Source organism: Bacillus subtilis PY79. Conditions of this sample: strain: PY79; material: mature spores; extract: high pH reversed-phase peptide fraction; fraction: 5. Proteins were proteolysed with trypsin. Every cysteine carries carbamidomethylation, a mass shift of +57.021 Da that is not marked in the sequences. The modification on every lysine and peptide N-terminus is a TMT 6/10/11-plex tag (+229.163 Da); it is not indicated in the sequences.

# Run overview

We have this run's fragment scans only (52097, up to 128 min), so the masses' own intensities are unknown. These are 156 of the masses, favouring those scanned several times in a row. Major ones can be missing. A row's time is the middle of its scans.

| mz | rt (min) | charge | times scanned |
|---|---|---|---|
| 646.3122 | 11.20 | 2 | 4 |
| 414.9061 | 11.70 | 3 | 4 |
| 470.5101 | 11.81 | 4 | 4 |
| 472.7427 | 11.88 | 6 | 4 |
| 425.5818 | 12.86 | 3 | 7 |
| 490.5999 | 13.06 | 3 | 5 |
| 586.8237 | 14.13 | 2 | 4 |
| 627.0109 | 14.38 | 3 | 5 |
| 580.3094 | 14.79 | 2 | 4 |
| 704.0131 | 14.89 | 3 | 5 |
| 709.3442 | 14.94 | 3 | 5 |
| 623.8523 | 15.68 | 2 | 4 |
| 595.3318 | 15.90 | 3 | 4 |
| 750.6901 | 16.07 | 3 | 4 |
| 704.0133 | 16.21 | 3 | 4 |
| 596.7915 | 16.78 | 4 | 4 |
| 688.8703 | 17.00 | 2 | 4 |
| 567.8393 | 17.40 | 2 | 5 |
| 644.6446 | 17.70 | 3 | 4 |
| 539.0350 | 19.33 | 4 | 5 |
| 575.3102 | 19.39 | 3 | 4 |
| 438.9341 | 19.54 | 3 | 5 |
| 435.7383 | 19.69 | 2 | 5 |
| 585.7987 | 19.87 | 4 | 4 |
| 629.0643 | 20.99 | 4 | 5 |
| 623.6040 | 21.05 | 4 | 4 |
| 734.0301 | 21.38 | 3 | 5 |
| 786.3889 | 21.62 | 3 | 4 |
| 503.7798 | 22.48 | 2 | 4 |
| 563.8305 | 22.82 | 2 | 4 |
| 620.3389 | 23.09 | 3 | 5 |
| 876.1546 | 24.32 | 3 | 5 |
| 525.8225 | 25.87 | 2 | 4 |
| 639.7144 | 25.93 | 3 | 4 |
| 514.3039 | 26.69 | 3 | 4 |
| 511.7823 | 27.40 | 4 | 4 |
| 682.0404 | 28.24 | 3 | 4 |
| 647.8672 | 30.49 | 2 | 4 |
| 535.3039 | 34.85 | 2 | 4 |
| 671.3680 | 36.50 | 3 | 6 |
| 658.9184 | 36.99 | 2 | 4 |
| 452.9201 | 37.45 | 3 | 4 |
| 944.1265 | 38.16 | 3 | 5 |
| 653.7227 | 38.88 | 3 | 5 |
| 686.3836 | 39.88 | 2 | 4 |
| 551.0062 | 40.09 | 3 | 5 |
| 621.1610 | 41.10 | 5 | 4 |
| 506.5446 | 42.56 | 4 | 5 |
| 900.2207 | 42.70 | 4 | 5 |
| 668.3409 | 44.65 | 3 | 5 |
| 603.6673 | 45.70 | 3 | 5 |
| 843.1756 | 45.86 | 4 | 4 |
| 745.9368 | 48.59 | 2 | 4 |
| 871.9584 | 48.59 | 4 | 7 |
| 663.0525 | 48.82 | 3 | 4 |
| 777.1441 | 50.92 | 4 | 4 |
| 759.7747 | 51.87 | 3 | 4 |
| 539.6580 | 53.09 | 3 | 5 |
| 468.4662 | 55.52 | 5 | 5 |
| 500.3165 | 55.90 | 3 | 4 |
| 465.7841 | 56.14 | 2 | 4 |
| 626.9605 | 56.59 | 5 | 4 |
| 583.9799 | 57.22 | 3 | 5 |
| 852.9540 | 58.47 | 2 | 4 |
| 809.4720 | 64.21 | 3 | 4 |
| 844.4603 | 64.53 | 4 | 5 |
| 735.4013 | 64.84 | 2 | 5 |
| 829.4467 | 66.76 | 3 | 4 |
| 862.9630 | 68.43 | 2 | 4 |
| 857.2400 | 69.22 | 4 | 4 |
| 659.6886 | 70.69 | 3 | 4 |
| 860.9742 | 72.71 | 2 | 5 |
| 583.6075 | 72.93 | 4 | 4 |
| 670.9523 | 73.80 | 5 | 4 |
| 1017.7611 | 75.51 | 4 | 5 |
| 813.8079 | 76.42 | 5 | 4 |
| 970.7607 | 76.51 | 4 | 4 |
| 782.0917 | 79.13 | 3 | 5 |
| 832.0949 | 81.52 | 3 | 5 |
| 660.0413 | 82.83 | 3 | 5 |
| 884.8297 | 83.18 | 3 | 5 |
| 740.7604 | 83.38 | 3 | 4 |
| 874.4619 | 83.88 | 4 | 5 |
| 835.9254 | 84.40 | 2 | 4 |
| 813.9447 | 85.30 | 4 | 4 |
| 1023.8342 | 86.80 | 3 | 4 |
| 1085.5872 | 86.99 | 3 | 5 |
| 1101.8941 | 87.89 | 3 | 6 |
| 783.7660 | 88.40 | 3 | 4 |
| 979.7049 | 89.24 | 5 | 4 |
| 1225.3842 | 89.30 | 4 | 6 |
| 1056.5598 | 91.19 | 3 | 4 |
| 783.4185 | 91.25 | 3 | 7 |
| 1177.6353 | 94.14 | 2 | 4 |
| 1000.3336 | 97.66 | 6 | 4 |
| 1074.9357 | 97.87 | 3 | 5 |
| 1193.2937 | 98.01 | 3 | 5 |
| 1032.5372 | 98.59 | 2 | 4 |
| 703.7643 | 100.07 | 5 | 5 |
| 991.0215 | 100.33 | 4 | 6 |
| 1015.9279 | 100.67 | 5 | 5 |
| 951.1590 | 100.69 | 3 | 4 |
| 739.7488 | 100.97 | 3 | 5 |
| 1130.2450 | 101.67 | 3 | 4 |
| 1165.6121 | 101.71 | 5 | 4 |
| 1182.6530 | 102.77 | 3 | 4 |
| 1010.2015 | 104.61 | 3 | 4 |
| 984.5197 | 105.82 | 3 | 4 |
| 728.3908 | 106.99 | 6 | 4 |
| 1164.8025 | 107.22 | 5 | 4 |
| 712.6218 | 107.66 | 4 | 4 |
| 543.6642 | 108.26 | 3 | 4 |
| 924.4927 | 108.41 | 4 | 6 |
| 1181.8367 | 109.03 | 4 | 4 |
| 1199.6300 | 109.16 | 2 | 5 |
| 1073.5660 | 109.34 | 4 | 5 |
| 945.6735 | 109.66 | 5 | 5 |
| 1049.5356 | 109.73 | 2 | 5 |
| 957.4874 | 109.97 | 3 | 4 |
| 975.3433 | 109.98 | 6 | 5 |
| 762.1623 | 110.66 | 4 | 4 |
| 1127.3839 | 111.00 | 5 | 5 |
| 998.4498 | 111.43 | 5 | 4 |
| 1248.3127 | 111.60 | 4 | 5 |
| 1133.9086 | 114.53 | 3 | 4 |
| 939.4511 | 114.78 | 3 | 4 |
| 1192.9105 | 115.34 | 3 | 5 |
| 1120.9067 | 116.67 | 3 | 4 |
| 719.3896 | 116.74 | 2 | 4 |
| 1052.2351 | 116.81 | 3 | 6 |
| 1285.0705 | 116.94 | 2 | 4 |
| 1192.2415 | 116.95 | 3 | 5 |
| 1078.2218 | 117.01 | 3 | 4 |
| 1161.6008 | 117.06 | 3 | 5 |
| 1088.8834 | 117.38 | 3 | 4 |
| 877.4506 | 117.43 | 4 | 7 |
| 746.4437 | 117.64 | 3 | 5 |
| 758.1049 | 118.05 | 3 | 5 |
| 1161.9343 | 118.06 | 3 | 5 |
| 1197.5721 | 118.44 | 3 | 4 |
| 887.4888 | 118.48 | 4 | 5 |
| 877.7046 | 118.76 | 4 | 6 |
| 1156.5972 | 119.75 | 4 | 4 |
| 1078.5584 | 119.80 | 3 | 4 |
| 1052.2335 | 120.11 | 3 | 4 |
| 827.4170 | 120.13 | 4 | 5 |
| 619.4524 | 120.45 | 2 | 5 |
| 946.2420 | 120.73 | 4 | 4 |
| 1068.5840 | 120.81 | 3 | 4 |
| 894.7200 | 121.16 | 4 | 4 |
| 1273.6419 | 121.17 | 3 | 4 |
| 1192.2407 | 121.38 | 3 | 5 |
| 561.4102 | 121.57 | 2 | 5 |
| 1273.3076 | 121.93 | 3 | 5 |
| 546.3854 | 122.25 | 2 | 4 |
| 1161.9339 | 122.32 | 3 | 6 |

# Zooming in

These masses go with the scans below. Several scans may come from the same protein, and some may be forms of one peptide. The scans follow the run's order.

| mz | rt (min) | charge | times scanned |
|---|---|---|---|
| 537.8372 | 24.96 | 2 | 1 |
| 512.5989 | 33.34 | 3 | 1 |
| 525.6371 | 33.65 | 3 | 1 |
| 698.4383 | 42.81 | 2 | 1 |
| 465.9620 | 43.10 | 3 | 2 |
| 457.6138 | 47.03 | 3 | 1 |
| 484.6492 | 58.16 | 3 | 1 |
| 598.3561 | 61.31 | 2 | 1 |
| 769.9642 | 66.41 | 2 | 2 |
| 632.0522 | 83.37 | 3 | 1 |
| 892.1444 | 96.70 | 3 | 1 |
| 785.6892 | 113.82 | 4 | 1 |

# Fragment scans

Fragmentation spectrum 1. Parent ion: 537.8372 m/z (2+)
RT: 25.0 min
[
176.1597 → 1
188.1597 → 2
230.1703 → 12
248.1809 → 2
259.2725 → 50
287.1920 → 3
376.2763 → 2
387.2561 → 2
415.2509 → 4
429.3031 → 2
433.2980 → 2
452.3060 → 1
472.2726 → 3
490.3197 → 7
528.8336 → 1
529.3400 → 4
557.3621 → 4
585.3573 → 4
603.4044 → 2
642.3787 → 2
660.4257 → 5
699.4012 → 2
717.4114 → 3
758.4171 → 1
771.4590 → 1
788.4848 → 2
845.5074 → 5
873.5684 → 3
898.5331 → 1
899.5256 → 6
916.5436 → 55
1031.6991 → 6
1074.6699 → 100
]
Ions assigned: y1 = 376.28, y2 = 433.30, y3 = 490.32, y4 = 603.40, y5 = 660.43, y6 = 788.48, b1 = 287.19, b2 = 415.25, b3 = 472.27, b4 = 585.36, b5 = 642.38, b6 = 699.40, y6-NH3 = 771.46, a2 = 387.26, a4 = 557.36, p-H2O++ = 528.83, p = 1074.67, cleaved tag = 230.17
Candidate sequences:
* GQGLGGK - highly likely, 90%

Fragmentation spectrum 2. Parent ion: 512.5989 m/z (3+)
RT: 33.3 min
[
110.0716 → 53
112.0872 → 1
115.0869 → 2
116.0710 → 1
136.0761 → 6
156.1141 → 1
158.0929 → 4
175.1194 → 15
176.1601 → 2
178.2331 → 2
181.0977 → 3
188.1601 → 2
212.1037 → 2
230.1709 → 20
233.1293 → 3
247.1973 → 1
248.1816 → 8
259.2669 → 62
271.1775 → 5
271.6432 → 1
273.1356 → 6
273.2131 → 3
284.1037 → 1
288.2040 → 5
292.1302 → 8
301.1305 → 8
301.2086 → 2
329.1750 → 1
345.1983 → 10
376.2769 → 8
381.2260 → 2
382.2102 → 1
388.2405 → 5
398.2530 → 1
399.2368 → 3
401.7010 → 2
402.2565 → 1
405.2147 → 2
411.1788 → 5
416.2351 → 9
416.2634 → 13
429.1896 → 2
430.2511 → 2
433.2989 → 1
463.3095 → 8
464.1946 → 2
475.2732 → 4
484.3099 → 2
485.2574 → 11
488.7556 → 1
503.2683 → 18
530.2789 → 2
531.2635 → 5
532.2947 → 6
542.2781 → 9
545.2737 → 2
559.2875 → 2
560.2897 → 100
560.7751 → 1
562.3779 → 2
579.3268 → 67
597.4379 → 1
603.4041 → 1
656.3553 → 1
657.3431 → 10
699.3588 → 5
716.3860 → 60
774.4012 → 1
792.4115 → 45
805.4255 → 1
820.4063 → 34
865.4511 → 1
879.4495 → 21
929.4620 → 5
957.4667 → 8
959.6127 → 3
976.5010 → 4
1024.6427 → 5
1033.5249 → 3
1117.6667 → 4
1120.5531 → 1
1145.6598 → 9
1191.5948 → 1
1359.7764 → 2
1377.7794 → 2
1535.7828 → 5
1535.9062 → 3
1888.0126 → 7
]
Ions assigned: y1 = 175.12, y2 = 288.20, y3 = 416.26, y4 = 579.33, y5 = 716.39, y6 = 879.45, y7 = 976.50, y7++ = 488.76, y8 = 1033.52, y9 = 1120.55, y10 = 1191.59, b1 = 345.20, b2 = 416.24, b3 = 503.27, b4 = 560.29, b5 = 657.34, b6 = 820.41, b7 = 957.47, y1-NH3 = 158.09, y2-NH3 = 271.18, y3-H2O = 398.25, y3-NH3 = 399.24, y5-NH3 = 699.36, b3-H2O = 485.26, b4-H2O = 542.28, a2 = 388.24, a3 = 475.27, a4 = 532.29, a6 = 792.41, p = 1535.78, internal-YH-CO = 273.14, internal-YQ = 292.13, internal-YH = 301.13, internal-YQL = 405.21, internal-HYQ = 429.19, internal-YHY = 464.19, imm. H = 110.07, imm. R-NH3 = 112.09, imm. Y = 136.08, cleaved tag = 230.17
Candidate sequences:
* DASGPYHYQLR - almost certain, 99%

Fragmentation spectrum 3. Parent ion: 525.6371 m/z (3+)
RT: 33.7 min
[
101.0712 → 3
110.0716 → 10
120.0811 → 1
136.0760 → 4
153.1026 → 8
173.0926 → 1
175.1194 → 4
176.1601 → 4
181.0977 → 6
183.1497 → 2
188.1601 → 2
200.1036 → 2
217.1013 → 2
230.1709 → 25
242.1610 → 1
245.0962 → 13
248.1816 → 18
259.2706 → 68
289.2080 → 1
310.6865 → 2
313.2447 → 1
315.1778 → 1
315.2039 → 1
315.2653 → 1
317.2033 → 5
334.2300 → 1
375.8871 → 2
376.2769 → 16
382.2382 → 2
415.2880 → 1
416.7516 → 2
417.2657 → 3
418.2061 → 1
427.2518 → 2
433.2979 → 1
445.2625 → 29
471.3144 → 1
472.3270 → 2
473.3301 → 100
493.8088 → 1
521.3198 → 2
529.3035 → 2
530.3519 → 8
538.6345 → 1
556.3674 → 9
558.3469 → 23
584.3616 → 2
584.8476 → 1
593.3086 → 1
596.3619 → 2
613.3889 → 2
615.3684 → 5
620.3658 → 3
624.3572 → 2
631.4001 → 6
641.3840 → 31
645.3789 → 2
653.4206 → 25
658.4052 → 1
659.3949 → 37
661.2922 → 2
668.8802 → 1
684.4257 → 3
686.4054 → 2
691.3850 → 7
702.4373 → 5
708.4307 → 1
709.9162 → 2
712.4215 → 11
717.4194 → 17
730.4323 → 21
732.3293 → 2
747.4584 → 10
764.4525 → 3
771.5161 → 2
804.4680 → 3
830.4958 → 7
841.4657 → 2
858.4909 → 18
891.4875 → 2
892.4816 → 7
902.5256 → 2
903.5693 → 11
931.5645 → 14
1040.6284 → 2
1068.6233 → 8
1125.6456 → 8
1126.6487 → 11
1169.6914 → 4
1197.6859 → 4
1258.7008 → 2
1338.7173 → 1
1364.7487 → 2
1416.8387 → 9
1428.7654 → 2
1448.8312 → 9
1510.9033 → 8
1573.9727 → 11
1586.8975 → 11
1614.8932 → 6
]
Ions assigned: y1 = 376.28, y2 = 473.33, y3 = 620.37, y3++ = 310.69, y4 = 717.42, y9 = 1258.70, b1 = 317.20, b2 = 445.26, b3 = 558.35, b4 = 659.39, b5 = 730.43, b6 = 858.49, y3-CH4SO = 556.37, y4-CH4SO = 653.42, b2-H2O = 427.25, b4-H2O = 641.38, b5-H2O = 712.42, b6-NH3 = 841.47, a1 = 289.21, a2 = 417.27, a3 = 530.35, a4 = 631.40, a5 = 702.44, a6 = 830.50, internal-TA = 173.09, internal-AQ = 200.10, internal-PM(ox)-CO = 217.10, internal-PM(ox) = 245.10, imm. Q = 101.07, cleaved tag = 230.17
Candidate sequences:
* SQLTAQPM(ox)PK - almost certain, 99%

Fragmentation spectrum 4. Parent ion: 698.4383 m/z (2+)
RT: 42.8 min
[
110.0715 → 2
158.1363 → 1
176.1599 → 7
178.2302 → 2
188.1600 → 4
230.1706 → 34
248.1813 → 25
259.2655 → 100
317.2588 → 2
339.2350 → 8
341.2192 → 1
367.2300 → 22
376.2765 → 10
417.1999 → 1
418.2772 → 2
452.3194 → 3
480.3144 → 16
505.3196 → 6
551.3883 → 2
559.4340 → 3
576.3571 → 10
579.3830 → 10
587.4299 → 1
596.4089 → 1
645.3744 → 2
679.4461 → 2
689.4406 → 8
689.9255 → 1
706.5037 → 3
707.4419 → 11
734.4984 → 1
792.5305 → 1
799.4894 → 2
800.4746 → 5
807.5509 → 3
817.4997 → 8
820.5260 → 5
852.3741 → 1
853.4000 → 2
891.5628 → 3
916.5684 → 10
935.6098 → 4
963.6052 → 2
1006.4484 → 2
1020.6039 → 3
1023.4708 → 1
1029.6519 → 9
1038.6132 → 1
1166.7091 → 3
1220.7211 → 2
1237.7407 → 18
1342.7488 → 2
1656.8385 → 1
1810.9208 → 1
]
Ions assigned: y1 = 376.28, y2 = 505.32, y3 = 576.36, y4 = 689.44, y5 = 817.50, y6 = 916.57, y7 = 1029.65, b1 = 367.23, b2 = 480.31, b3 = 579.38, b4 = 707.44, b5 = 820.53, b6 = 891.56, b7 = 1020.60, y5-H2O = 799.49, y5-NH3 = 800.47, a1 = 339.24, a2 = 452.32, a3 = 551.39, a4 = 679.45, a5 = 792.53, p-NH3++ = 689.93, internal-LVQ = 341.22, imm. H = 110.07, cleaved tag = 230.17
Candidate sequences:
* HLVQLAEK - almost certain, 99%

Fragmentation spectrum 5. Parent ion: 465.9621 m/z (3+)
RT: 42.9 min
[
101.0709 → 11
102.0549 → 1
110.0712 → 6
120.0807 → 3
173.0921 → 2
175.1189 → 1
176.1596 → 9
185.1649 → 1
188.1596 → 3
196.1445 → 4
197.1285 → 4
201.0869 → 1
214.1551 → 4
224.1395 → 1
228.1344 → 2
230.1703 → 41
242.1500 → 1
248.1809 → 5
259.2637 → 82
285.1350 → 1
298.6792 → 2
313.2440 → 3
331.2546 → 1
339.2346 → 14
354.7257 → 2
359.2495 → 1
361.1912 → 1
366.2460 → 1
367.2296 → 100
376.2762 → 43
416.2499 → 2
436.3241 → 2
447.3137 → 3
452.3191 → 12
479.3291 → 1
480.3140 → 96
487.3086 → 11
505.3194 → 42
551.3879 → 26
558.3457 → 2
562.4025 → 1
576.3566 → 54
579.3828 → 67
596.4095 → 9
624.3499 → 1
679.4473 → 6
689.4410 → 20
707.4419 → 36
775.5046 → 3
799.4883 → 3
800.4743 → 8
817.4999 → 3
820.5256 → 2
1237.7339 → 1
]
Same neutral mass as scan 4, at another charge and at about the same time. Recurring here: that scan's b3, b4, b5, y1, y2, y3, y4 and y5.
Ions assigned: y1 = 376.28, y2 = 505.32, y3 = 576.36, y4 = 689.44, y5 = 817.50, b1 = 367.23, b2 = 480.31, b3 = 579.38, b4 = 707.44, b5 = 820.53, y1-NH3 = 359.25, y2-H2O = 487.31, y3-H2O = 558.35, y5-H2O = 799.49, y5-NH3 = 800.47, a1 = 339.23, a2 = 452.32, a3 = 551.39, a4 = 679.45, internal-AE-CO = 173.09, internal-AE = 201.09, internal-QL-CO = 214.16, internal-VQ = 228.13, internal-QL = 242.15, imm. Q = 101.07, imm. E = 102.05, imm. H = 110.07, cleaved tag = 230.17
Candidate sequences:
* HLVQLAEK - almost certain, 99%

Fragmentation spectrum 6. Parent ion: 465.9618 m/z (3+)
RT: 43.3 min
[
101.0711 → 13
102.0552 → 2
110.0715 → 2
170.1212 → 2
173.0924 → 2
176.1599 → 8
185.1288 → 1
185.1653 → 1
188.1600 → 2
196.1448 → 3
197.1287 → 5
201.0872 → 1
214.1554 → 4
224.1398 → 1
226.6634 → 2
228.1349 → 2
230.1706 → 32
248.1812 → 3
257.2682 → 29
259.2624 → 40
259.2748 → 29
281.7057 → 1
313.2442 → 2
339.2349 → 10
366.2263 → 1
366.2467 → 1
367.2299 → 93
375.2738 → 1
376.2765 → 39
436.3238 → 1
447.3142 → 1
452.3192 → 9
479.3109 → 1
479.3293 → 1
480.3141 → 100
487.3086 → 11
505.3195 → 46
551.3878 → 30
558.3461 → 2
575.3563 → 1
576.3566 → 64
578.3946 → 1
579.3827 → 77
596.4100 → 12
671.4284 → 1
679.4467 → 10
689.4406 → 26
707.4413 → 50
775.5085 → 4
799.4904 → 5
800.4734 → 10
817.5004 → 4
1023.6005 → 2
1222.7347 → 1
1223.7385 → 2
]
The same precursor as scan 5 and at about the same time. Recurring here: scan 5's b2, b3, b4, y1, y2, y3, y4 and y5.
Ions assigned: y1 = 376.28, y2 = 505.32, y3 = 576.36, y4 = 689.44, y5 = 817.50, b1 = 367.23, b2 = 480.31, b3 = 579.38, b4 = 707.44, y2-H2O = 487.31, y3-H2O = 558.35, y4-H2O = 671.43, y5-H2O = 799.49, y5-NH3 = 800.47, a1 = 339.23, a2 = 452.32, a3 = 551.39, a4 = 679.45, internal-AE-CO = 173.09, internal-LA = 185.13, internal-AE = 201.09, internal-VQ = 228.13, imm. Q = 101.07, imm. E = 102.06, imm. H = 110.07, cleaved tag = 230.17
Candidate sequences:
* HLVQLAEK - almost certain, 99%

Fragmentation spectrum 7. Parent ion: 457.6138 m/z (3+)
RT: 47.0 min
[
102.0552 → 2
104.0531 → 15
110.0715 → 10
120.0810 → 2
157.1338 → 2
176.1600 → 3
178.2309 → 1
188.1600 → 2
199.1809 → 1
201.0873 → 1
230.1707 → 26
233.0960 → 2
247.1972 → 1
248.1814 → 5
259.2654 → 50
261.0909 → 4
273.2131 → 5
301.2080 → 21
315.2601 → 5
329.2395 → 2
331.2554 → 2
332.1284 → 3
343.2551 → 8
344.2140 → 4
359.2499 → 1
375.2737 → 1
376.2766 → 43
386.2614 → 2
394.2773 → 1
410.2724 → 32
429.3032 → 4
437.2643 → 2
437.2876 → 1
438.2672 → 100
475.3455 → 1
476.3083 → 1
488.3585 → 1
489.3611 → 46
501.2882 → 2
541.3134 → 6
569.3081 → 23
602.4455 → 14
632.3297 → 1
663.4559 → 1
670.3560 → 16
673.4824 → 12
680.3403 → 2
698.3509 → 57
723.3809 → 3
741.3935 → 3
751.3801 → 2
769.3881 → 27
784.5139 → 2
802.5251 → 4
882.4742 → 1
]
Ions assigned: y1 = 376.28, y2 = 489.36, y3 = 602.45, y4 = 673.48, y5 = 802.53, b1 = 301.21, b2 = 438.27, b3 = 569.31, b4 = 698.35, b5 = 769.39, b6 = 882.47, y1-NH3 = 359.25, y5-H2O = 784.51, b4-H2O = 680.34, b5-H2O = 751.38, a1 = 273.21, a2 = 410.27, a3 = 541.31, a4 = 670.36, a5 = 741.39, internal-EA = 201.09, internal-ME-CO = 233.10, internal-ME = 261.09, internal-MEA = 332.13, imm. E = 102.06, imm. M = 104.05, imm. H = 110.07, cleaved tag = 230.17
Candidate sequences:
* AHMEALLK - almost certain, 99%

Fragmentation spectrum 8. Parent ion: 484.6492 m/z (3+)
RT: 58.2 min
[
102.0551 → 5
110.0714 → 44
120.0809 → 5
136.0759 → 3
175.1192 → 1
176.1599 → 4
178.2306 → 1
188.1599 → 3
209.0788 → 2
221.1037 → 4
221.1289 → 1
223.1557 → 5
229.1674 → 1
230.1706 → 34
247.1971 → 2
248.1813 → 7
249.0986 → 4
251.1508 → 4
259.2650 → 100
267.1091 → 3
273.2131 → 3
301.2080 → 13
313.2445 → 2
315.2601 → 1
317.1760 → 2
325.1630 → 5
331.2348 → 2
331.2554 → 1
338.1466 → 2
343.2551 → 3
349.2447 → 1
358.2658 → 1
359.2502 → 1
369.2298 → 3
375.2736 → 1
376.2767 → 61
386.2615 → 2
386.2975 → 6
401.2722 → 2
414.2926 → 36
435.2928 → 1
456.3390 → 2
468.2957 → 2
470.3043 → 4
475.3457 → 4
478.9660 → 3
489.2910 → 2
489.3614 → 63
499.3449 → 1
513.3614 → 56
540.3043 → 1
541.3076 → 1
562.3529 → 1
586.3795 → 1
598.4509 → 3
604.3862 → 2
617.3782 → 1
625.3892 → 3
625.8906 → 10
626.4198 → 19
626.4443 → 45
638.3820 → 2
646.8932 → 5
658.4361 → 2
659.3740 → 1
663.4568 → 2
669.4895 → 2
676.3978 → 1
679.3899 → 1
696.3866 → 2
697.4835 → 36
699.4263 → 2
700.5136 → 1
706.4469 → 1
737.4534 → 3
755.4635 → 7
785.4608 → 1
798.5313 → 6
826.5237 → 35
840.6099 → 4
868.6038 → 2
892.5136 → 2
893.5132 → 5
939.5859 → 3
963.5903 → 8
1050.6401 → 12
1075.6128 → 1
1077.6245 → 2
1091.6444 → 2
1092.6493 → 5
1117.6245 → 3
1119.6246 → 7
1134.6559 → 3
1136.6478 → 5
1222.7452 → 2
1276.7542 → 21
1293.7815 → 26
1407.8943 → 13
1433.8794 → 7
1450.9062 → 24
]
Ions assigned: y1 = 376.28, y2 = 489.36, y3 = 626.42, y4 = 755.46, y6 = 939.59, b1 = 301.21, b2 = 414.29, b3 = 513.36, b4 = 626.44, b5 = 697.48, b6 = 826.52, b7 = 963.59, y1-H2O = 358.27, y1-NH3 = 359.25, y4-H2O = 737.45, y4-H2O++ = 369.23, a1 = 273.21, a2 = 386.30, a4 = 598.45, a5 = 669.49, a6 = 798.53, internal-HL-CO = 223.16, internal-EH-H2O = 249.10, internal-HL = 251.15, internal-EH = 267.11, internal-AEH = 338.15, imm. E = 102.06, imm. H = 110.07, cleaved tag = 230.17
Candidate sequences:
* AIVLAEHLK - almost certain, 99%

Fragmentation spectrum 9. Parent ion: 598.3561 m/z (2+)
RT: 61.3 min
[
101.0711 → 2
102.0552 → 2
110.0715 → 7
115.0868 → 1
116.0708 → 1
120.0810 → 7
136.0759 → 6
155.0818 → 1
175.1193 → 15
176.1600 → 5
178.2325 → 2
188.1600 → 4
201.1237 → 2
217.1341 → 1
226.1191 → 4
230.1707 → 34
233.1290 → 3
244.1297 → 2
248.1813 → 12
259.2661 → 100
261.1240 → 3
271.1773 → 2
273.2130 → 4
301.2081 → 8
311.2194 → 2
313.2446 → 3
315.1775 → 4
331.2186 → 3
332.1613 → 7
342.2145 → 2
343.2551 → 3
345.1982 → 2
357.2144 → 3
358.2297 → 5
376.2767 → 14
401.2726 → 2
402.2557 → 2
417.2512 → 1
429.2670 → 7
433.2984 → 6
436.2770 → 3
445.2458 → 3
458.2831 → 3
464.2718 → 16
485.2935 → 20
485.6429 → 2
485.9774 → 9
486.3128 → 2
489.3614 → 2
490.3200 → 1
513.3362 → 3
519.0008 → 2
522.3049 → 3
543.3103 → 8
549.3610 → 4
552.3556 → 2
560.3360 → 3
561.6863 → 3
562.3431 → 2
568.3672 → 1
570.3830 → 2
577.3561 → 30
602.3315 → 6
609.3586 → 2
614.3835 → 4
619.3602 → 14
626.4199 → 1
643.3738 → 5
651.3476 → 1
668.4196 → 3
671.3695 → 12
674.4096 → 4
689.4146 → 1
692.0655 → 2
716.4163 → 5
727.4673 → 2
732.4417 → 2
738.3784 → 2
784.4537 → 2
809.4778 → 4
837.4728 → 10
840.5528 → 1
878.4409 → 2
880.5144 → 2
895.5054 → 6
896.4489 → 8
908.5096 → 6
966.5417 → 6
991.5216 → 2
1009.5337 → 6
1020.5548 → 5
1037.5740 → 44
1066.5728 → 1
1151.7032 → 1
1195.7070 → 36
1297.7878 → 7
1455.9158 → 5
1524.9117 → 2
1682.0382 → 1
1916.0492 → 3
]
Ions assigned: y1 = 175.12, y4 = 522.30, y5 = 619.36, y6 = 732.44, y7 = 895.51, b1 = 301.21, b2 = 464.27, b3 = 577.36, b4 = 674.41, b5 = 837.47, b6 = 908.51, y2-NH3 = 271.18, y3-NH3 = 342.21, y5-NH3 = 602.33, a1 = 273.21, a2 = 436.28, a3 = 549.36, a5 = 809.48, a6 = 880.51, p = 1195.71, internal-PYA = 332.16, internal-LPYA = 445.25, imm. Y = 136.08, cleaved tag = 230.17
Candidate sequences:
* AYLPYALR - almost certain, 99%

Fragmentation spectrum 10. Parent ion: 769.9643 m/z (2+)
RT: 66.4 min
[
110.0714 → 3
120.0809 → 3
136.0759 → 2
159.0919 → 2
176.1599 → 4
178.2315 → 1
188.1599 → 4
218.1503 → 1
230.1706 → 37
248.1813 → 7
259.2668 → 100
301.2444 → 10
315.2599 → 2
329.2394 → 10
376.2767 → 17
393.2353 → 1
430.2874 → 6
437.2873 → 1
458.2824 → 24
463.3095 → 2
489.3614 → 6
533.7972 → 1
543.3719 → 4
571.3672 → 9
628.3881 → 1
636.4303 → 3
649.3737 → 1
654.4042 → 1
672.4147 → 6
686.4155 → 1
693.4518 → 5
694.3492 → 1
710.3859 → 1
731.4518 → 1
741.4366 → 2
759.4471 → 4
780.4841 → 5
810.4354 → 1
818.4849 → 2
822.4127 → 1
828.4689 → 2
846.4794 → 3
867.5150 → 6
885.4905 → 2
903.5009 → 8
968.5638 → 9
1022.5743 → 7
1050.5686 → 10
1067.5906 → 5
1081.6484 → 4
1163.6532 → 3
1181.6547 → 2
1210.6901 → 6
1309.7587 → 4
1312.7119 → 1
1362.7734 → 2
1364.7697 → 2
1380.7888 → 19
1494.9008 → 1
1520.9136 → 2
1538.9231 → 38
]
Ions assigned: y1 = 376.28, y2 = 489.36, y3 = 636.43, y4 = 693.45, y5 = 780.48, y6 = 867.52, y7 = 968.56, y8 = 1081.65, y9 = 1210.69, b1 = 329.24, b2 = 458.28, b3 = 571.37, b4 = 672.41, b5 = 759.45, b6 = 846.48, b7 = 903.50, b8 = 1050.57, b9 = 1163.65, b4-H2O = 654.40, b5-H2O = 741.44, b6-H2O = 828.47, b7-H2O = 885.49, a1 = 301.24, a2 = 430.29, a3 = 543.37, a5 = 731.45, a6 = 818.48, a8 = 1022.57, p = 1538.92, imm. F = 120.08, cleaved tag = 230.17
Candidate sequences:
* VEITSSGFIK - almost certain, 99%

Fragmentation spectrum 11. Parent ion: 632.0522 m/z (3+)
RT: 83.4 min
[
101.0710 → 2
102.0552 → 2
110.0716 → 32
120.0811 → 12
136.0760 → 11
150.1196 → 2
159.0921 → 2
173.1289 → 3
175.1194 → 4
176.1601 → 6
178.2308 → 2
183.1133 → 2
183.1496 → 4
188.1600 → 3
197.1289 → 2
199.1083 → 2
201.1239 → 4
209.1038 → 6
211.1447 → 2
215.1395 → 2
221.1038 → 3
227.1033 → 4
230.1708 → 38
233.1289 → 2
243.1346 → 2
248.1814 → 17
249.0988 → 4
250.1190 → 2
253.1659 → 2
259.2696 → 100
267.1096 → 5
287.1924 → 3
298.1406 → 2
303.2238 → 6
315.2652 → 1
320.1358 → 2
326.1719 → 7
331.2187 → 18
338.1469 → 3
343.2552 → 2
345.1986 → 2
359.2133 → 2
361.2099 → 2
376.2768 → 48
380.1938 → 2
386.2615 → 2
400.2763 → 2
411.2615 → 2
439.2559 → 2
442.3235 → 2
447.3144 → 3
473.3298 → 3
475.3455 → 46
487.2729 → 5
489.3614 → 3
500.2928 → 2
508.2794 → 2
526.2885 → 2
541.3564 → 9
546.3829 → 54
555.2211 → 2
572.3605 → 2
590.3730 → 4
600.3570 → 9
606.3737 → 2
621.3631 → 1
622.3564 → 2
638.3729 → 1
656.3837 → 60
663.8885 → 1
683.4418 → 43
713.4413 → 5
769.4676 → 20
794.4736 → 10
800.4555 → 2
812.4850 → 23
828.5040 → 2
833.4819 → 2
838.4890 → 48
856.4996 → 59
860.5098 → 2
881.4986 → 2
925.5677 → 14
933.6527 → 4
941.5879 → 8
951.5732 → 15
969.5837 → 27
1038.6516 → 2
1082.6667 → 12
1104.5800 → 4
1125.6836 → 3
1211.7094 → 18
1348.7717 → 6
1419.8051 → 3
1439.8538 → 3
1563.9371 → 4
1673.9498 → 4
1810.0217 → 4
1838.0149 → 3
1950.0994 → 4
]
Ions assigned: y1 = 376.28, y2 = 475.35, y3 = 546.38, y4 = 683.44, y5 = 812.49, y6 = 925.57, y7 = 1038.65, y8 = 1125.68, y12 = 1563.94, b1 = 331.22, b3 = 541.36, b4 = 656.38, b5 = 769.47, b6 = 856.50, b7 = 969.58, b8 = 1082.67, b9 = 1211.71, b10 = 1348.77, b11 = 1419.81, y5-H2O = 794.47, b4-H2O = 638.37, b6-H2O = 838.49, b7-H2O = 951.57, a1 = 303.22, a2 = 400.28, a6 = 828.50, a7 = 941.59, internal-IS-CO = 173.13, internal-IS-H2O = 183.11, internal-PL-CO = 183.15, internal-IS = 201.12, internal-HA = 209.10, internal-PL = 211.14, internal-IE-CO = 215.14, internal-IE = 243.13, internal-EH-H2O = 249.10, internal-EH = 267.11, internal-EHA-H2O = 320.14, internal-PLD = 326.17, internal-EHA = 338.15, internal-IEH = 380.19, internal-PLDI = 439.26, internal-PLDIS = 526.29, imm. E = 102.06, imm. H = 110.07, cleaved tag = 230.17
Candidate sequences:
* TPLDISIIEHAVK - almost certain, 99%

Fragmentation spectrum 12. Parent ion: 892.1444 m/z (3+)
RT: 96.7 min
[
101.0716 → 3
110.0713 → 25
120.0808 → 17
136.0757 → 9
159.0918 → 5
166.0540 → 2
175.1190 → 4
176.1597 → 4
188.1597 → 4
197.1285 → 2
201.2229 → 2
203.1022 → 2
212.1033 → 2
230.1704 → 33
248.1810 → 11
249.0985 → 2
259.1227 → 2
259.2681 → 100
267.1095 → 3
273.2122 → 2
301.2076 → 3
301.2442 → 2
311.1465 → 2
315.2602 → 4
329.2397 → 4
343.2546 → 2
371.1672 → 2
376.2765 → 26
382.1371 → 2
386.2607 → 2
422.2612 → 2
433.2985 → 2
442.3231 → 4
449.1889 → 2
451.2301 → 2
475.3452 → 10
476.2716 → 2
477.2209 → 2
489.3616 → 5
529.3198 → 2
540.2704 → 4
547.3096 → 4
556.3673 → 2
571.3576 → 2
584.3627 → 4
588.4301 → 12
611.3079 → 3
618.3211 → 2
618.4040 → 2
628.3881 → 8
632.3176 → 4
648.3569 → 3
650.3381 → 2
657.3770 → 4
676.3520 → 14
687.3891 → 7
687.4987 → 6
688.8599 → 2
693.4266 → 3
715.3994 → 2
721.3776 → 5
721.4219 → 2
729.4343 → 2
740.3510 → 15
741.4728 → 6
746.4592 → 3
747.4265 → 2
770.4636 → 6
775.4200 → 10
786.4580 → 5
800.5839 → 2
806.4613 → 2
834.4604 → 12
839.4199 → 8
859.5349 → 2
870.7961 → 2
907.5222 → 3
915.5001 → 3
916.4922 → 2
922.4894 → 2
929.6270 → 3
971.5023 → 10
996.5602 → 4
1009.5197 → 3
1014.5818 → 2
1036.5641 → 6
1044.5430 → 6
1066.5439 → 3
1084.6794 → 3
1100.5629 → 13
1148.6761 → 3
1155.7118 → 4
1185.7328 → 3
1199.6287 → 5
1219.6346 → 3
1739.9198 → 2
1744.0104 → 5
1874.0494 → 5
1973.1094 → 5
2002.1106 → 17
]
Ions assigned: y1 = 376.28, y2 = 489.36, y3 = 618.40, y4 = 746.46, b1 = 301.21, b4 = 650.34, b5 = 721.38, b6 = 834.46, b8 = 1100.56, b9++ = 632.32, b10++ = 688.86, y4-NH3 = 729.43, b5-CH4SO = 657.38, b6-CH4SO = 770.46, b7-CH4SO = 907.52, b8-CH4SO = 1036.56, b9-CH4SO = 1199.63, a1 = 273.21, a6 = 806.46, internal-ALHE = 451.23, imm. Q = 101.07, imm. H = 110.07, imm. F = 120.08, imm. Y = 136.08, cleaved tag = 230.17
Candidate sequences:
* AM(ox)TTALHEYLFEYIQEIK - almost certain, 99%

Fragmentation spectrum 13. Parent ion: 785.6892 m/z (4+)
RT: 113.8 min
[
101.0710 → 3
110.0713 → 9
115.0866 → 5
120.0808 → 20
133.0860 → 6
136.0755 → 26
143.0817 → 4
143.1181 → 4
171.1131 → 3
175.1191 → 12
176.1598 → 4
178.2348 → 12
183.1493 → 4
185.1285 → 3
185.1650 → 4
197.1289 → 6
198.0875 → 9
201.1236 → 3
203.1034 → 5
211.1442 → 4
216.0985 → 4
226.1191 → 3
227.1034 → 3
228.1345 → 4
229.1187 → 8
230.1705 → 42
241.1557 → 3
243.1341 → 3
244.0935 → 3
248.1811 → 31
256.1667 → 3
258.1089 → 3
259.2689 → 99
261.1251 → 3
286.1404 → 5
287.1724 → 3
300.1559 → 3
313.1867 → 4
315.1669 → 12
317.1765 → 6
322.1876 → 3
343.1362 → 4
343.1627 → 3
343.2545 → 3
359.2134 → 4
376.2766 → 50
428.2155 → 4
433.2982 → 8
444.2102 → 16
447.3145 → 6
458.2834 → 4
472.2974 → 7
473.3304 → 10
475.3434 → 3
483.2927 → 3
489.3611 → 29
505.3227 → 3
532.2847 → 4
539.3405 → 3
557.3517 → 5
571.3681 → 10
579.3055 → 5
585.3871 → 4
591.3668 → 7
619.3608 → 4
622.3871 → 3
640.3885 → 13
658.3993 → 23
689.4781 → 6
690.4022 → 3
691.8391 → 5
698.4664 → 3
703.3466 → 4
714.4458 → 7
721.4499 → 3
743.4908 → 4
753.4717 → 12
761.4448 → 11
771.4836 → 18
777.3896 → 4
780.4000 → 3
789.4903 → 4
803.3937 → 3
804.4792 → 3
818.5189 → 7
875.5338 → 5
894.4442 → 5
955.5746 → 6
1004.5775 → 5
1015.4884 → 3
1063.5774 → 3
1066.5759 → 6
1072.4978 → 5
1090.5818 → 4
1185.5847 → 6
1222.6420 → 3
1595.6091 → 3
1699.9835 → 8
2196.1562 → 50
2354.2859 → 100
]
Ions assigned: y1 = 376.28, y2 = 489.36, y4 = 689.48, y5 = 818.52, b1 = 359.21, b2 = 472.30, b3 = 571.37, b4 = 658.40, b5 = 771.48, b7 = 955.57, b4-H2O = 640.39, b5-H2O = 753.47, a5 = 743.49, internal-SPT = 286.14, internal-SPTG = 343.16, imm. Y = 136.08, cleaved tag = 230.17
Candidate sequences:
* ELVSIPSPTGNTYEVINYIESLLK isolated at M+2 - about even, 40%
* ELVSIPSPTGN(deam)TYEVINYIESLLK isolated at M+1 - less likely, 25%
* ELVSIPSPTGNTYEVIN(deam)YIESLLK isolated at M+1 - less likely, 25%
The 1 Da shift has two readings: isotope or deamidation.

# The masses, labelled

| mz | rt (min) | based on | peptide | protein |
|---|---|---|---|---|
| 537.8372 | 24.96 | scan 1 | GQGLGGK | yjbC |
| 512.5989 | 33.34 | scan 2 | DASGPYHYQLR | yhfE |
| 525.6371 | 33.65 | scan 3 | SQLTAQPM(ox)PK | dynA |
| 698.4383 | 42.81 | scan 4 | HLVQLAEK | yhfE |
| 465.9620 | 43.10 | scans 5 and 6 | HLVQLAEK | yhfE |
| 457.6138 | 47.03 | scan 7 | AHMEALLK | yjbC |
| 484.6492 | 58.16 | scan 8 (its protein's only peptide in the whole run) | AIVLAEHLK | gmk (rests on one peptide) |
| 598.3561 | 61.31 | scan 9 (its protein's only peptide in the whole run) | AYLPYALR | citR (rests on one peptide) |
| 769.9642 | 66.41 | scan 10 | VEITSSGFIK | yhfE |
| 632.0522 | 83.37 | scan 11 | TPLDISIIEHAVK | dynA |
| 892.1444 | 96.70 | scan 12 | AM(ox)TTALHEYLFEYIQEIK | dynA |
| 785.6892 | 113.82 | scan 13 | ELVSIPSPTGNTYEVINYIESLLK isolated at M+2 (uncertain) | yhfE |

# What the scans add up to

- Scans 1 and 7: 2 peptides of Putative acetyltransferase YjbC (yjbC, O31601). These scans cover residues 20-27 and 65-71 of its 192 residues.
- Scans 2, 4, 5, 6, 10 and 13: 4 peptides of Putative aminopeptidase YhfE (yhfE, O07603). These scans cover residues 13-36, 171-180, 261-271 and 273-280 of its 346 residues.
- Scans 3, 11 and 12: 3 peptides of Dynamin-like protein A (dynA, P54159). These scans cover residues 424-436, 554-563 and 1011-1028 of its 1193 residues.